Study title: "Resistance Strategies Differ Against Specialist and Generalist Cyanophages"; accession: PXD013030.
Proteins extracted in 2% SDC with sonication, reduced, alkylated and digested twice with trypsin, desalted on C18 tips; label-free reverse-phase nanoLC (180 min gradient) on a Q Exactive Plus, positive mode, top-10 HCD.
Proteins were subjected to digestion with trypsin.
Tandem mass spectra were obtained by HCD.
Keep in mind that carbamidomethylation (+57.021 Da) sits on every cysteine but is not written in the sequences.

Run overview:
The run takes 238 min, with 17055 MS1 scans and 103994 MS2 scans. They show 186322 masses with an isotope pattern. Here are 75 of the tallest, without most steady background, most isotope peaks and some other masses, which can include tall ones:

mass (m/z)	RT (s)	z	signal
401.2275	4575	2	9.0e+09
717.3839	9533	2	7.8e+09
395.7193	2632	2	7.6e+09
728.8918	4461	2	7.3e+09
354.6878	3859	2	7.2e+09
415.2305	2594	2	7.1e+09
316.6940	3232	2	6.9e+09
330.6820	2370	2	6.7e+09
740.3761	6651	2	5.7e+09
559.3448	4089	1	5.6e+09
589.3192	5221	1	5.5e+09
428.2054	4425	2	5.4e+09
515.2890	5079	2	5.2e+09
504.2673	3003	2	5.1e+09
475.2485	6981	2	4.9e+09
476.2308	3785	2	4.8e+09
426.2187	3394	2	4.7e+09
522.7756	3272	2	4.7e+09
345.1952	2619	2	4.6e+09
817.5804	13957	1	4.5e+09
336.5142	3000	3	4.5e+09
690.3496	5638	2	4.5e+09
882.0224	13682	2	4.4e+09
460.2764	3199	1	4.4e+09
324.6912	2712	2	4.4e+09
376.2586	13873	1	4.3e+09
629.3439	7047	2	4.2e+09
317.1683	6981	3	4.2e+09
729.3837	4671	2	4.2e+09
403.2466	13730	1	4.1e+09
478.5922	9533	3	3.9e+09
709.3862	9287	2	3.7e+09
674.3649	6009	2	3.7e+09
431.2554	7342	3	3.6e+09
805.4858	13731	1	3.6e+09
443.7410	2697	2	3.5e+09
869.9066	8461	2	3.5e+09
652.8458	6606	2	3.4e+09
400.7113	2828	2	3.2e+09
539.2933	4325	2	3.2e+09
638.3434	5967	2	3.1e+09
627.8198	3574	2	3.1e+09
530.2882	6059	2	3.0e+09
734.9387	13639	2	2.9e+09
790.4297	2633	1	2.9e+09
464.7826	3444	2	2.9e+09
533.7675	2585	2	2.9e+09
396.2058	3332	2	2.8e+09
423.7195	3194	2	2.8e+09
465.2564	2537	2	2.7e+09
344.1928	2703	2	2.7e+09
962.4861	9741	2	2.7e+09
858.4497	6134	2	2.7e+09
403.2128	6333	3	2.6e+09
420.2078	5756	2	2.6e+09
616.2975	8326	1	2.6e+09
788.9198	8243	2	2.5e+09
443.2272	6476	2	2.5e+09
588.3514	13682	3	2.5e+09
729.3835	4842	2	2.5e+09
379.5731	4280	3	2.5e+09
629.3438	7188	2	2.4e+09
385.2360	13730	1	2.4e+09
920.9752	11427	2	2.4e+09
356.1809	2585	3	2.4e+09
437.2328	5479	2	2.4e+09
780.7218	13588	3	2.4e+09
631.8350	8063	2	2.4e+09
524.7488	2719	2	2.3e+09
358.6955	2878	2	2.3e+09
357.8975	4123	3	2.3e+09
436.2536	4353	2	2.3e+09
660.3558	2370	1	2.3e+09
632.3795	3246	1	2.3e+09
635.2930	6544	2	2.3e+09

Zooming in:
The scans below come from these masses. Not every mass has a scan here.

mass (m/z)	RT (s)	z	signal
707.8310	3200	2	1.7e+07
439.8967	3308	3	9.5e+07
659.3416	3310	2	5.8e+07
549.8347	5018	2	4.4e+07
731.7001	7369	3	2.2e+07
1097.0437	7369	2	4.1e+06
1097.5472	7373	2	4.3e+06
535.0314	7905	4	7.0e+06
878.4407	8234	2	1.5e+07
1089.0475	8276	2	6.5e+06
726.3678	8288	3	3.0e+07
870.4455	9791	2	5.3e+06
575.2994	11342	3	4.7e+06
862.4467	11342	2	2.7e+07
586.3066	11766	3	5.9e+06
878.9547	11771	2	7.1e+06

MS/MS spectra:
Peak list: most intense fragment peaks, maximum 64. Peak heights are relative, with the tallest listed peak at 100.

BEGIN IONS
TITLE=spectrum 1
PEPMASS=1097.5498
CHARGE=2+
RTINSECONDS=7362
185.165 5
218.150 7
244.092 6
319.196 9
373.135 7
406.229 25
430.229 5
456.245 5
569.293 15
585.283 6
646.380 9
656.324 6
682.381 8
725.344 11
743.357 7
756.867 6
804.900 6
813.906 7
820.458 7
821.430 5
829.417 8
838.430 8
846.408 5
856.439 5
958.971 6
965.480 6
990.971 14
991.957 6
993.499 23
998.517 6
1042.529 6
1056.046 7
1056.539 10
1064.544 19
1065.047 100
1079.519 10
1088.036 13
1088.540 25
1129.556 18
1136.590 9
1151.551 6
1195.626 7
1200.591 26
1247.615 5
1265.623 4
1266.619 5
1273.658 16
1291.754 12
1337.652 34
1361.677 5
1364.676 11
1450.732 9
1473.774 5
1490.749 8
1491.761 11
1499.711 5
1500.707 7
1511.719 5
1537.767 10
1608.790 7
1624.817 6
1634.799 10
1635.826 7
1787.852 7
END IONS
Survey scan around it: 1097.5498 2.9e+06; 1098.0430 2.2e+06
Top candidate: IVNEEASLHASNVM[Oxidation]LYSTAK at M+1 (very strong, 99%)
Annotation: a2 (185.165) | y2 (218.150) | NE internal (244.092) | y3 (319.196) | NEE internal (373.135) | y4 (406.229) | b4 (456.245) | y5 (569.293) | b5 (585.283) | b6 (656.324) | y6 (682.381) | b7-H2O (725.344) | b7 (743.357) | y15(2+) (804.900) | y7 (829.417) | b8-H2O (838.430) | b8 (856.439) | y18-CH4SO(2+) (958.971) | y18(2+) (990.971) | b9 (993.499) | y9 (1042.529) | b10 (1064.544) | p-CH4SO(2+) (1065.047) | p-H2O(2+) (1088.036) | p-NH3(2+) (1088.540) | y10 (1129.556) | y11-CH4SO (1136.590) | y11 (1200.591) | b12-H2O (1247.615) | b12 (1265.623) | b12 13C (1266.619) | y12-CH4SO (1273.658) | y12 (1337.652) | b13 (1364.676) | y13 (1450.732) | y14-CH4SO (1473.774) | b14 (1511.719) | y14 (1537.767) | y15 (1608.790) | b15 (1624.817) | b16 (1787.852)

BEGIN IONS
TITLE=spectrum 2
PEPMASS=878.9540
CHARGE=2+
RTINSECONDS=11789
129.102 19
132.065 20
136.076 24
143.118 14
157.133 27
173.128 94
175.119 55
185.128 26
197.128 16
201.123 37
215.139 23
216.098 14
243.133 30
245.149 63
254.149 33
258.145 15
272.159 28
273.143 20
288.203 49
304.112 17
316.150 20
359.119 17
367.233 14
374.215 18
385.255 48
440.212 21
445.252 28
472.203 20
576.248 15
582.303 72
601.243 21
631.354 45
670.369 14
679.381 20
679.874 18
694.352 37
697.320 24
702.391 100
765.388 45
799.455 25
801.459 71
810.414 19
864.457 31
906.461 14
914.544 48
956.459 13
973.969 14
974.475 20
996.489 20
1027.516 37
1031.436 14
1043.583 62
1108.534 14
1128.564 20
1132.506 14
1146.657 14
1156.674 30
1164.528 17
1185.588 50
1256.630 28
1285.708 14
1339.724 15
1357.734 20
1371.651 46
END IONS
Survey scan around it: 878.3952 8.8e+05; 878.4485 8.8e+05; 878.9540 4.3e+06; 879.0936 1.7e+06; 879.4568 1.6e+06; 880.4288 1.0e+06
Top candidate: IENDELELVASVAAQR (very strong, 99%)
Annotation: y1 (175.119) | a2 (215.139) | b2 (243.133) | VAS internal (258.145) | END internal (359.119) | y3 (374.215) | y4 (445.252) | b4 (472.203) | b5 (601.243) | y6 (631.354) | y7 (702.391) | y8 (801.459) | y9 (914.544) | b8 (956.459) | y10 (1043.583) | y11 (1156.674) | y12 (1285.708)

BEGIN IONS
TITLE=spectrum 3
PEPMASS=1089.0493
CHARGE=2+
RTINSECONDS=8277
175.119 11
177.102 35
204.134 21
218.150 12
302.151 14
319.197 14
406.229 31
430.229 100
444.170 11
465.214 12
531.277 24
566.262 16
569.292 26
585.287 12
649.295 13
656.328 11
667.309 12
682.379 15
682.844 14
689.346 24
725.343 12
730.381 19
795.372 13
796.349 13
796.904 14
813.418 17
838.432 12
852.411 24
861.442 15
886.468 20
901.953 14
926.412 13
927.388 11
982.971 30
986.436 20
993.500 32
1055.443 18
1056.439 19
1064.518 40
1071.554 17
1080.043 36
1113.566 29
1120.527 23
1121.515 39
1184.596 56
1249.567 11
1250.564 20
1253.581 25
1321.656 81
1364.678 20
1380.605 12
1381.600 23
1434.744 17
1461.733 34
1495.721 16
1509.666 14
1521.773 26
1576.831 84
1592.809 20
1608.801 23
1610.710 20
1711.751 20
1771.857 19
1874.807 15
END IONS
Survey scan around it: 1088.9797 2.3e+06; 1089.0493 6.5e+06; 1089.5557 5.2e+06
Top candidate: IVNEEASLHASNVMLYSTAK (very strong, 99%)
Annotation: y2 (218.150) | y3 (319.197) | y4 (406.229) | NEEA internal (444.170) | y5 (569.292) | b5 (585.287) | b6 (656.328) | y6 (682.379) | b13(2+) (682.844) | b7-H2O (725.343) | y15(2+) (796.904) | y7 (813.418) | b8-H2O (838.432) | y18(2+) (982.971) | b9 (993.500) | p-H2O(2+) (1080.043) | y10 (1113.566) | y11 (1184.596) | y12 (1321.656) | b13 (1364.678) | y13 (1434.744) | b14 (1495.721) | y14 (1521.773) | y15 (1592.809) | b15 (1608.801) | b16 (1771.857)

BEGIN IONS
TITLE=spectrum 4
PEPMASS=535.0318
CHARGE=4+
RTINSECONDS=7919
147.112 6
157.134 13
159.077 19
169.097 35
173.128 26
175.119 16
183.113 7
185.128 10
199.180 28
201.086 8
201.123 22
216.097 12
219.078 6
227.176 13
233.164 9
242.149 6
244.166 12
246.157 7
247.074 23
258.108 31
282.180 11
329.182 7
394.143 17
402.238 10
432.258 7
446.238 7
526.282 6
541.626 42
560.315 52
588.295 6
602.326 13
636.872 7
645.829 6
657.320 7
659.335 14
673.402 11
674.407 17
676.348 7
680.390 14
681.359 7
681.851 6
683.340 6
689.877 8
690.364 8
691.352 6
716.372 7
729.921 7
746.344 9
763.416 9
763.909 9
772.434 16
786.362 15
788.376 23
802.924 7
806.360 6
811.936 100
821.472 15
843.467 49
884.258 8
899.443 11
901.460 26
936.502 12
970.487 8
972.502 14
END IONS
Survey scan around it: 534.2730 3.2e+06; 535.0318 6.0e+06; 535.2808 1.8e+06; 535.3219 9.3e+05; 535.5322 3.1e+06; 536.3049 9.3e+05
Top candidate: SAGAEVPFIRPSELSGHSAPK (strong, 90%)
Annotation: y1 (147.112) | b2 (159.077) | b3 (216.097) | y2 (244.166) | GAE internal (258.108) | y4 (402.238) | y15(3+) (541.626) | y13-NH3(2+) (681.359) | y7 (683.340) | y13(2+) (689.877) | y14(2+) (763.416) | y15-H2O(2+) (802.924) | y15(2+) (811.936)
Probably co-isolated: MDFIGAASVR (2+, m/z 533.77): y1 (175.119) | b2 (247.074) | b3 (394.143) | y4 (432.258) | y6 (560.315) | y7 (673.402)

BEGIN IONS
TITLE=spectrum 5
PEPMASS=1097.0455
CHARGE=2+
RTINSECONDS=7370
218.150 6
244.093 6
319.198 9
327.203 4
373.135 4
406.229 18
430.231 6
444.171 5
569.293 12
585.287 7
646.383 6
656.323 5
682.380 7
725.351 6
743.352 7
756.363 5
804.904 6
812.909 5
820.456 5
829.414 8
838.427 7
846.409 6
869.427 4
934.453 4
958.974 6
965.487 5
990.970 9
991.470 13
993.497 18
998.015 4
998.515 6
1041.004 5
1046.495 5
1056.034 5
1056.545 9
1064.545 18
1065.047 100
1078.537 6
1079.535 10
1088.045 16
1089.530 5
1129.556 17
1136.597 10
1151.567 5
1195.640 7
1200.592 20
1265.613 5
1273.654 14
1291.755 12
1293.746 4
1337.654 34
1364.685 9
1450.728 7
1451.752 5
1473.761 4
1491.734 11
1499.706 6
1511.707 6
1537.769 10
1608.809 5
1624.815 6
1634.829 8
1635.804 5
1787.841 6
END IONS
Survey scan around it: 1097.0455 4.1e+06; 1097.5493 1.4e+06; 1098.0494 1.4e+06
Against scan 3, the neutral mass is about 15.99 Da heavier. Shared peaks include that scan's b6, b9, b13, y2, y3, y4, y5 and y6. Moved by the same mass: scan 3's b14 to 1511.707, b15 to 1624.815, b16 to 1787.841, y7 to 829.414, y10 to 1129.556.
Top candidate: IVNEEASLHASNVM[Oxidation]LYSTAK (very strong, 99%)
Annotation: y2 (218.150) | NE internal (244.093) | y3 (319.198) | b3 (327.203) | NEE internal (373.135) | y4 (406.229) | NEEA internal (444.171) | y5 (569.293) | b5 (585.287) | b6 (656.323) | y6 (682.380) | b7-H2O (725.351) | b7 (743.352) | b14(2+) (756.363) | y15(2+) (804.904) | b15(2+) (812.909) | y7 (829.414) | b8-H2O (838.427) | y16(2+) (869.427) | y18-CH4SO(2+) (958.974) | y18(2+) (990.970) | y18(2+) 13C (991.470) | b9 (993.497) | b10 (1064.545) | p-CH4SO(2+) (1065.047) | p-H2O(2+) (1088.045) | y10 (1129.556) | y11-CH4SO (1136.597) | b11 (1151.567) | y11 (1200.592) | b12 (1265.613) | y12-CH4SO (1273.654) | y12 (1337.654) | b13 (1364.685) | y13 (1450.728) | y14-CH4SO (1473.761) | b14 (1511.707) | y14 (1537.769) | y15 (1608.809) | b15 (1624.815) | b16 (1787.841)

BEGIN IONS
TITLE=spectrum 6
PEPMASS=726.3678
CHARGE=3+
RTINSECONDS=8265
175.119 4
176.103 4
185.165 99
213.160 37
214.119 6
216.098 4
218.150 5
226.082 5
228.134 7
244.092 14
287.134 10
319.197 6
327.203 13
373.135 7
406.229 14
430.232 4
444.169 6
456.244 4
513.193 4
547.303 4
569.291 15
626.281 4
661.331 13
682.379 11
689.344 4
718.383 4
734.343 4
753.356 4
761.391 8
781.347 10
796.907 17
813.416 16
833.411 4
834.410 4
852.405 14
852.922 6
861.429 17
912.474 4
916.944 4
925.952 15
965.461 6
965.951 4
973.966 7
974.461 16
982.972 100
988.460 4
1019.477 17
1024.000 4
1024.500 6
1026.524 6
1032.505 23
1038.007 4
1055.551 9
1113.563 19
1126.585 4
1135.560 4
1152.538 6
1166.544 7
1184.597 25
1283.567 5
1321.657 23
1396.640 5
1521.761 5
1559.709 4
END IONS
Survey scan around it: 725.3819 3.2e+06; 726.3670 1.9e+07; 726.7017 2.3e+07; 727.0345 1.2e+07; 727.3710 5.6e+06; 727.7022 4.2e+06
Same neutral mass as scan 3, in a different charge state and at about the same time. Shared peaks include that scan's y6, y7, y10, y11, y12, y14, y15(2+) and y18(2+).
Top candidate: IVNEEASLHASNVMLYSTAK (very strong, 99%)
Annotation: a2 (185.165) | b2 (213.160) | VN internal (214.119) | NE-CO internal (216.098) | y2 (218.150) | NE-H2O internal (226.082) | NE internal (244.092) | y3 (319.197) | b3 (327.203) | NEE internal (373.135) | y4 (406.229) | NEEA internal (444.169) | b4 (456.244) | y5 (569.291) | y12(2+) (661.331) | y6 (682.379) | y14(2+) (761.391) | y15(2+) (796.907) | y7 (813.416) | y16-NH3(2+) (852.922) | y16(2+) (861.429) | y17-H2O(2+) (916.944) | y17(2+) (925.952) | y18-H2O(2+) (973.966) | y18-NH3(2+) (974.461) | y18(2+) (982.972) | y19-NH3(2+) (1024.000) | y19-NH3(2+) 13C (1024.500) | y9 (1026.524) | y19(2+) (1032.505) | y10 (1113.563) | y11 (1184.597) | y12 (1321.657) | y14 (1521.761)

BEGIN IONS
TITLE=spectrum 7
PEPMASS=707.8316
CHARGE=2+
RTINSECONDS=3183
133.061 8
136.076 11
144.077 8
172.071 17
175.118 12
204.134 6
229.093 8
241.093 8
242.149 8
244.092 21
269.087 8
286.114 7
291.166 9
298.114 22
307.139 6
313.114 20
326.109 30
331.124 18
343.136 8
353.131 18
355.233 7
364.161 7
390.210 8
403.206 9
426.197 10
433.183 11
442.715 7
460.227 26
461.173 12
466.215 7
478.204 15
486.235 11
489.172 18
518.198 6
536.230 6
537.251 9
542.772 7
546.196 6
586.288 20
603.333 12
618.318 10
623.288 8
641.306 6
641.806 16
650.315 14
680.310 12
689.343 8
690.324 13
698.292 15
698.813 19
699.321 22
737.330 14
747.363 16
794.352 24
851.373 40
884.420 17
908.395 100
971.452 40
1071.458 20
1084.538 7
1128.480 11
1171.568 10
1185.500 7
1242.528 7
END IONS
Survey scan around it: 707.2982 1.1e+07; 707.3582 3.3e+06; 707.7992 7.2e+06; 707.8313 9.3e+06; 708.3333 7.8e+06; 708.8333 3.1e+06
Top candidate: DQSISHEEVTNR (very strong, 99%)
Annotation: y1 (175.118) | b2 (244.092) | b3-H2O (313.114) | b3 (331.124) | y3 (390.210) | b4-H2O (426.197) | y7(2+) (442.715) | y9(2+) (542.772) | y10(2+) (586.288) | y5 (618.318) | y11-H2O(2+) (641.306) | y11-NH3(2+) (641.806) | y11(2+) (650.315) | p-NH3(2+) (699.321) | y6 (747.363) | y7 (884.420) | y8 (971.452) | y9 (1084.538) | y10 (1171.568)

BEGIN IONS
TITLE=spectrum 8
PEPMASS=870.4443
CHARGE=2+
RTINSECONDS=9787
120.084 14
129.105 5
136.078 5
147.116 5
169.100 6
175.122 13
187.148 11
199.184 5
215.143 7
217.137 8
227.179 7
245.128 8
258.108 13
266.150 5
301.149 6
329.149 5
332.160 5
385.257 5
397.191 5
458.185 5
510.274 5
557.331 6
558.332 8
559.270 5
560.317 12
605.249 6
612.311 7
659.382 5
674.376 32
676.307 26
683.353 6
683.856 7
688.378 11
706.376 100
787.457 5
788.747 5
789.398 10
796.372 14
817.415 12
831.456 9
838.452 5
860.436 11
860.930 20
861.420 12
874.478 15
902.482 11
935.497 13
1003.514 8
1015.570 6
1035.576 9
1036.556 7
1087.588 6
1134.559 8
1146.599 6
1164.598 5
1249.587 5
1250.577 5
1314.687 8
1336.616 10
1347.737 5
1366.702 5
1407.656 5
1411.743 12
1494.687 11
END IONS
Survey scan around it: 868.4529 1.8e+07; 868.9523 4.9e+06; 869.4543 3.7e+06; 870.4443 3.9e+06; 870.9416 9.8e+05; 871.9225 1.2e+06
Top candidate: AEGAPPAMILLPEQM[Oxidation]R (very strong, 99%)
Annotation: y1 (175.122) | b3 (258.108) | APP internal (266.150) | a4 (301.149) | b4 (329.149) | PPAM internal (397.191) | PPAMI internal (510.274) | y5-CH4SO (612.311) | y12-CH4SO(2+) (674.376) | y5 (676.307) | y12(2+) (706.376) | y6 (789.398) | p-CH4SO(2+) (838.452) | y7 (902.482) | y8 (1015.570) | y9 (1146.599) | y11 (1314.687) | y12 (1411.743)

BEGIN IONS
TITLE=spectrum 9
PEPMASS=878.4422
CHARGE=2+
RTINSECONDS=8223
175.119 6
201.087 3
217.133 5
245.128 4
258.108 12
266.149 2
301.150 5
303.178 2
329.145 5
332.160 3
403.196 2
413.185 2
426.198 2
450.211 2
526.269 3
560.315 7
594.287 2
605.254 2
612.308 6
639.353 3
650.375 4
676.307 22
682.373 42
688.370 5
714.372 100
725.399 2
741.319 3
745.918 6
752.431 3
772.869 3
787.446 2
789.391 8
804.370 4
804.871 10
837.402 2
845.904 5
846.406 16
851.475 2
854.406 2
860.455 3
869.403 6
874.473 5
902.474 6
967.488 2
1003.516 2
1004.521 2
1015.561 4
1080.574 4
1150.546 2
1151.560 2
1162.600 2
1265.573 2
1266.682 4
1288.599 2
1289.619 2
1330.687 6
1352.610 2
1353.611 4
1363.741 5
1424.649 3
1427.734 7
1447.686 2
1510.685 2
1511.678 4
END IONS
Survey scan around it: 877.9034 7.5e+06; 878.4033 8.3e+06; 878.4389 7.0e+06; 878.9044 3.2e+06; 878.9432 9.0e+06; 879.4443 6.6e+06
Against scan 8, the neutral mass is about 16.00 Da heavier. Recurring here: scan 8's b3, b4, y1, y5, y6, y7 and y8. Shifted by that mass, divided by the ion's charge: that scan's y9 to 1162.600, y11 to 1330.687, y12 to 1427.734, y12(2+) to 714.372.
Top candidate: AEGAPPAM[Oxidation]ILLPEQM[Oxidation]R (very strong, 99%)
Annotation: y1 (175.119) | b2 (201.087) | b3 (258.108) | APP internal (266.149) | a4 (301.150) | b4 (329.145) | PPAM[Oxidation] internal (413.185) | b5 (426.198) | y3 (450.211) | PPAM[Oxidation]I internal (526.269) | b7 (594.287) | y5-CH4SO (612.308) | PPAM[Oxidation]IL internal (639.353) | y5 (676.307) | y12-CH4SO(2+) (682.373) | y12(2+) (714.372) | b8 (741.319) | y6 (789.391) | b9 (854.406) | y7 (902.474) | b10 (967.488) | y8 (1015.561) | b11 (1080.574) | y9 (1162.600) | y11-CH4SO (1266.682) | y11 (1330.687) | y12-CH4SO (1363.741) | y12 (1427.734)
Probably co-isolated: FPSASDM[Oxidation]ESVQGSIQR (2+, m/z 877.90): b2 (245.128) | y2 (303.178) | b3 (332.160) | b4 (403.196) | y5 (560.315) | b6 (605.254) | y6 (688.370) | y7 (787.446) | y8 (874.473) | y9 (1003.516) | y10 (1150.546) | y11 (1265.573) | y12 (1352.610) | y14 (1510.685)

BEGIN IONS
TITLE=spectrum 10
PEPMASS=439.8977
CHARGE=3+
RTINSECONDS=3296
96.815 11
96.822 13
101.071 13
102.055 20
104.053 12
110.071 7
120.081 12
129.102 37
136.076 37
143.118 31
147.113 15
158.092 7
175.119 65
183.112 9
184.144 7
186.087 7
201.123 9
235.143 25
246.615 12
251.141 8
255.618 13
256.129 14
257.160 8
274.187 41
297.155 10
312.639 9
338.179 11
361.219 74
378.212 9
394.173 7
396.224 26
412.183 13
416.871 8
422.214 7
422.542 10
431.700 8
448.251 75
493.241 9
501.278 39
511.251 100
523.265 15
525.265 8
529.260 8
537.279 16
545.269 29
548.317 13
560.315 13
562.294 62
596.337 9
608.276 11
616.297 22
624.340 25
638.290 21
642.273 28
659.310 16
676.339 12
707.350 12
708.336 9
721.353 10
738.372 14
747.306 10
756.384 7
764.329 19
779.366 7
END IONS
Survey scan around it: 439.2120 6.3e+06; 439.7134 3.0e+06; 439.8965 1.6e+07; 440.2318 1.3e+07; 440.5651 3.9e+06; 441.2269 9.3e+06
Top candidate: EGKVDLNNSSVR (very strong, 99%)
Annotation: a1 (102.055) | y1-NH3 (158.092) | y1 (175.119) | b5-H2O(2+) (256.129) | y2-NH3 (257.160) | y2 (274.187) | b3-H2O (297.155) | y3 (361.219) | b4-H2O (396.224) | y4 (448.251) | b5-H2O (511.251) | b5 (529.260) | y5-NH3 (545.269) | y5 (562.294) | b6-H2O (624.340) | y6-NH3 (659.310) | y6 (676.339) | b7-H2O (738.372) | b7 (756.384)

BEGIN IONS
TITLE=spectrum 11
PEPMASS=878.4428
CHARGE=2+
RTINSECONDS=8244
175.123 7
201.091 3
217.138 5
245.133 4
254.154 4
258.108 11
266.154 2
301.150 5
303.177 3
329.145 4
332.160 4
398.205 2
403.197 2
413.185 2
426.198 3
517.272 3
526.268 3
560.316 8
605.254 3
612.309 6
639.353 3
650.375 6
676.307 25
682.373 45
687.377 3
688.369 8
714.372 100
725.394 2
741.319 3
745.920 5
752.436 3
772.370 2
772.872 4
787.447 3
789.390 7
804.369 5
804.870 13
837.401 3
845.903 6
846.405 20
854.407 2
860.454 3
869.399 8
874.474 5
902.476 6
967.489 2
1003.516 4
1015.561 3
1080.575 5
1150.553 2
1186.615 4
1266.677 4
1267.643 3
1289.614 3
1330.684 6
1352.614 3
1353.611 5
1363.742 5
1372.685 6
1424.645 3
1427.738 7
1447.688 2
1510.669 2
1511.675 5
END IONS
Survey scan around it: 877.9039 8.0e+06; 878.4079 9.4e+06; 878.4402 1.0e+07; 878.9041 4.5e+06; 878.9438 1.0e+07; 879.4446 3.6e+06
The same precursor as scan 9 and at about the same time. The peaks in common include scan 9's b11, y5, y6, y7, y8, y11, y12 and y12(2+).
Top candidate: AEGAPPAM[Oxidation]ILLPEQM[Oxidation]R (very strong, 99%)
Annotation: b3 (258.108) | a4 (301.150) | b4 (329.145) | a5 (398.205) | PPAM[Oxidation] internal (413.185) | b5 (426.198) | PPAM[Oxidation]I internal (526.268) | y5-CH4SO (612.309) | PPAM[Oxidation]IL internal (639.353) | y5 (676.307) | y12-CH4SO(2+) (682.373) | y12(2+) (714.372) | y6-CH4SO (725.394) | b8 (741.319) | y6-NH3 (772.370) | y6 (789.390) | b9 (854.407) | y7 (902.476) | b10 (967.489) | y8 (1015.561) | b11 (1080.575) | y11 (1330.684) | y12-CH4SO (1363.742) | y12 (1427.738)
Probably co-isolated: FPSASDM[Oxidation]ESVQGSIQR (2+, m/z 877.90): y2 (303.177) | b3 (332.160) | b4 (403.197) | y5 (560.316) | b6 (605.254) | y6 (688.369) | y8 (874.474) | y9 (1003.516) | y10 (1150.553) | y12 (1352.614)

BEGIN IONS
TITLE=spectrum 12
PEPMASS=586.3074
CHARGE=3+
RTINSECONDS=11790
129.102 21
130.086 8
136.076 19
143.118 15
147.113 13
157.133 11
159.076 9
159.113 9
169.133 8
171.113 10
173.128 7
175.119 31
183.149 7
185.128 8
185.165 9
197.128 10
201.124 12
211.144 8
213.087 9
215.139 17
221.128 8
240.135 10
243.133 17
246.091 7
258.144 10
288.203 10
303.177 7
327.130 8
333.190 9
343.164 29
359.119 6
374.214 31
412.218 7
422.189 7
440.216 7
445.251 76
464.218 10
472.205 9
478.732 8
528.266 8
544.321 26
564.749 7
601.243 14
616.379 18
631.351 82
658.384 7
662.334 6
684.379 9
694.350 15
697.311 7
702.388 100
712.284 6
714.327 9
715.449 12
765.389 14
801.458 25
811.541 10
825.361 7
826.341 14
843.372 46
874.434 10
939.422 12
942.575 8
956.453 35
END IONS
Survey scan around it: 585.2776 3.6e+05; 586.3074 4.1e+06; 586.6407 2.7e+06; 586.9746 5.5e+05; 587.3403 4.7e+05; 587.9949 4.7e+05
Same neutral mass as scan 2, in a different charge state and at about the same time. Shared peaks include scan 2's b5, b8, y1, y3, y4, y6, y7 and y8.
Top candidate: IENDELELVASVAAQR (very strong, 99%)
Annotation: VA-CO internal (143.118) | AS internal (159.076) | VA internal (171.113) | y1 (175.119) | a2 (215.139) | VAS-H2O internal (240.135) | b2 (243.133) | VAS internal (258.144) | y2 (303.177) | END internal (359.119) | y3 (374.214) | y4 (445.251) | b4 (472.205) | y5 (544.321) | b5 (601.243) | y6 (631.351) | y7-H2O (684.379) | y7 (702.388) | b6 (714.327) | y8 (801.458) | b7-H2O (825.361) | b7-NH3 (826.341) | b7 (843.372) | b8-NH3 (939.422) | b8 (956.453)

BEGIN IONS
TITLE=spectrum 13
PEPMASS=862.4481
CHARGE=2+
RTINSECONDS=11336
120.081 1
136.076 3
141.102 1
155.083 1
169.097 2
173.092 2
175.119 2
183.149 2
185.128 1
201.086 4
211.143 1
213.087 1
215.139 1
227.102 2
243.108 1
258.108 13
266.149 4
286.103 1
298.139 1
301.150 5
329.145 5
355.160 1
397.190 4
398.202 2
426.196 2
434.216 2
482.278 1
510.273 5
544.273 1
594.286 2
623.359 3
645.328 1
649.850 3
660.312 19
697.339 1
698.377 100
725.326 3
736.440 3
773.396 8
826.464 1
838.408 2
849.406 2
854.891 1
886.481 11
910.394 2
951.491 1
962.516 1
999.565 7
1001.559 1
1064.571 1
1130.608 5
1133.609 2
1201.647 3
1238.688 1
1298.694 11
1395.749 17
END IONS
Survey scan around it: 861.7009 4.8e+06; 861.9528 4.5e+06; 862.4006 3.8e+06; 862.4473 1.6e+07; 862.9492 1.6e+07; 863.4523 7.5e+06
Relative to scan 8, the neutral mass is about 15.99 Da lighter. Shared peaks include scan 8's b3, b4 and y1. Shifted by that mass: that scan's y5 to 660.312, y6 to 773.396, y7 to 886.481, y8 to 999.565, y9 to 1130.608.
Top candidate: AEGAPPAMILLPEQMR (very strong, 99%)
Annotation: AP-CO internal (141.102) | AP internal (169.097) | a2 (173.092) | y1 (175.119) | LP-CO internal (183.149) | b2 (201.086) | LP internal (211.143) | PE internal (227.102) | b3 (258.108) | APP internal (266.149) | a4 (301.150) | b4 (329.145) | PEQ internal (355.160) | PPAM internal (397.190) | a5 (398.202) | b5 (426.196) | y3 (434.216) | PPAMI internal (510.273) | b7 (594.286) | PPAMIL internal (623.359) | y11(2+) (649.850) | y5 (660.312) | y12(2+) (698.377) | b8 (725.326) | y6 (773.396) | b9 (838.408) | y7 (886.481) | b10 (951.491) | y8 (999.565) | b11 (1064.571) | y9 (1130.608) | y10 (1201.647) | y11 (1298.694) | y12 (1395.749)

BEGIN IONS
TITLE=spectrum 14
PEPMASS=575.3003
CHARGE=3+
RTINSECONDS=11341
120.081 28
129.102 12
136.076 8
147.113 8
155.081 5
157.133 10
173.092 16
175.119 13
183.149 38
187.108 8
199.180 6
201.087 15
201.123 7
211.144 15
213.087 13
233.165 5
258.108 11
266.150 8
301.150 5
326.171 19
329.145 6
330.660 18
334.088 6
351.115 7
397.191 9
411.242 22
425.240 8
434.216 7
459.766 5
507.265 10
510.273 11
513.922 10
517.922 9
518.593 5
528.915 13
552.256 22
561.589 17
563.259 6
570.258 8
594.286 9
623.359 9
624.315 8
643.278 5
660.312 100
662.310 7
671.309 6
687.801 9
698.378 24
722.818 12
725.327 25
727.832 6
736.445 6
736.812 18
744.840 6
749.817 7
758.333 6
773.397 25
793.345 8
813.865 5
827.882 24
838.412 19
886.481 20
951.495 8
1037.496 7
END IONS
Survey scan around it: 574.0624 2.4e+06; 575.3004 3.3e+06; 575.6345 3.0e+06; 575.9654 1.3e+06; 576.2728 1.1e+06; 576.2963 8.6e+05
The same neutral mass as scan 13, in a different charge state and at about the same time. Recurring here: that scan's b9, b10, y1, y3, y5, y6, y7 and y12(2+).
Top candidate: AEGAPPAMILLPEQMR (very strong, 99%)
Annotation: a2 (173.092) | y1 (175.119) | b2 (201.087) | b3 (258.108) | APP internal (266.150) | a4 (301.150) | b4 (329.145) | y5(2+) (330.660) | PPAM internal (397.191) | y3 (434.216) | PPAMI internal (510.273) | y4 (563.259) | b7 (594.286) | PPAMIL internal (623.359) | y5 (660.312) | y12(2+) (698.378) | b8 (725.327) | y6 (773.397) | b9 (838.412) | y7 (886.481) | b10 (951.495)

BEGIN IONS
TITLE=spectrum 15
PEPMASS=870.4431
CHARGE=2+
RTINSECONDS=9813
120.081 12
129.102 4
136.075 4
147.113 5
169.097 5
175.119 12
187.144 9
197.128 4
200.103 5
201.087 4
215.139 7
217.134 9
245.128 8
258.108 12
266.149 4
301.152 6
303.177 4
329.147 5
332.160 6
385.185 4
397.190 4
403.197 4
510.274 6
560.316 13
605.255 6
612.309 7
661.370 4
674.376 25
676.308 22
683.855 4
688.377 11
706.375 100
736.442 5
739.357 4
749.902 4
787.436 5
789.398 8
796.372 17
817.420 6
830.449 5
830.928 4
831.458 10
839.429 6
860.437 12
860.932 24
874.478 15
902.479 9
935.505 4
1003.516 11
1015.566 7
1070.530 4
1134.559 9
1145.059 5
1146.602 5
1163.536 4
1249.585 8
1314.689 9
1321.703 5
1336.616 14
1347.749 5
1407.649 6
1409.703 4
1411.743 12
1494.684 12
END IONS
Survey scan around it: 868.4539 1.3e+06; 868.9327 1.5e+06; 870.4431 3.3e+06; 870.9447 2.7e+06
The same precursor as scan 8 and at about the same time. The peaks in common include that scan's y5, y6, y7, y8, y9, y11, y12 and y12(2+).
Top candidate: AEGAPPAMILLPEQM[Oxidation]R (very strong, 99%)
Annotation: y1 (175.119) | b2 (201.087) | b3 (258.108) | APP internal (266.149) | a4 (301.152) | b4 (329.147) | PPAM internal (397.190) | PPAMI internal (510.274) | y5-CH4SO (612.309) | y12-CH4SO(2+) (674.376) | y5 (676.308) | y12(2+) (706.375) | y6 (789.398) | y7 (902.479) | y8 (1015.566) | y9 (1146.602) | y11 (1314.689) | y12-CH4SO (1347.749) | y12 (1411.743)

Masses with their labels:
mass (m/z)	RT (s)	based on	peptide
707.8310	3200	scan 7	DQSISHEEVTNR
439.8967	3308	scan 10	EGKVDLNNSSVR
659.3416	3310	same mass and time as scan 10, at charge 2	EGKVDLNNSSVR
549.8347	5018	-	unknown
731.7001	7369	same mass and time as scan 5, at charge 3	IVNEEASLHASNVM[Oxidation]LYSTAK
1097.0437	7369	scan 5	IVNEEASLHASNVM[Oxidation]LYSTAK
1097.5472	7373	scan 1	IVNEEASLHASNVM[Oxidation]LYSTAK at M+1
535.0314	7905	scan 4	SAGAEVPFIRPSELSGHSAPK
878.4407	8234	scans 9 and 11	AEGAPPAM[Oxidation]ILLPEQM[Oxidation]R
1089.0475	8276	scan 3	IVNEEASLHASNVMLYSTAK
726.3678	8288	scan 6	IVNEEASLHASNVMLYSTAK
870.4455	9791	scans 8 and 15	AEGAPPAMILLPEQM[Oxidation]R
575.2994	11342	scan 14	AEGAPPAMILLPEQMR
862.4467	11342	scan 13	AEGAPPAMILLPEQMR
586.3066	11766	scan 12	IENDELELVASVAAQR
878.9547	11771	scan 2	IENDELELVASVAAQR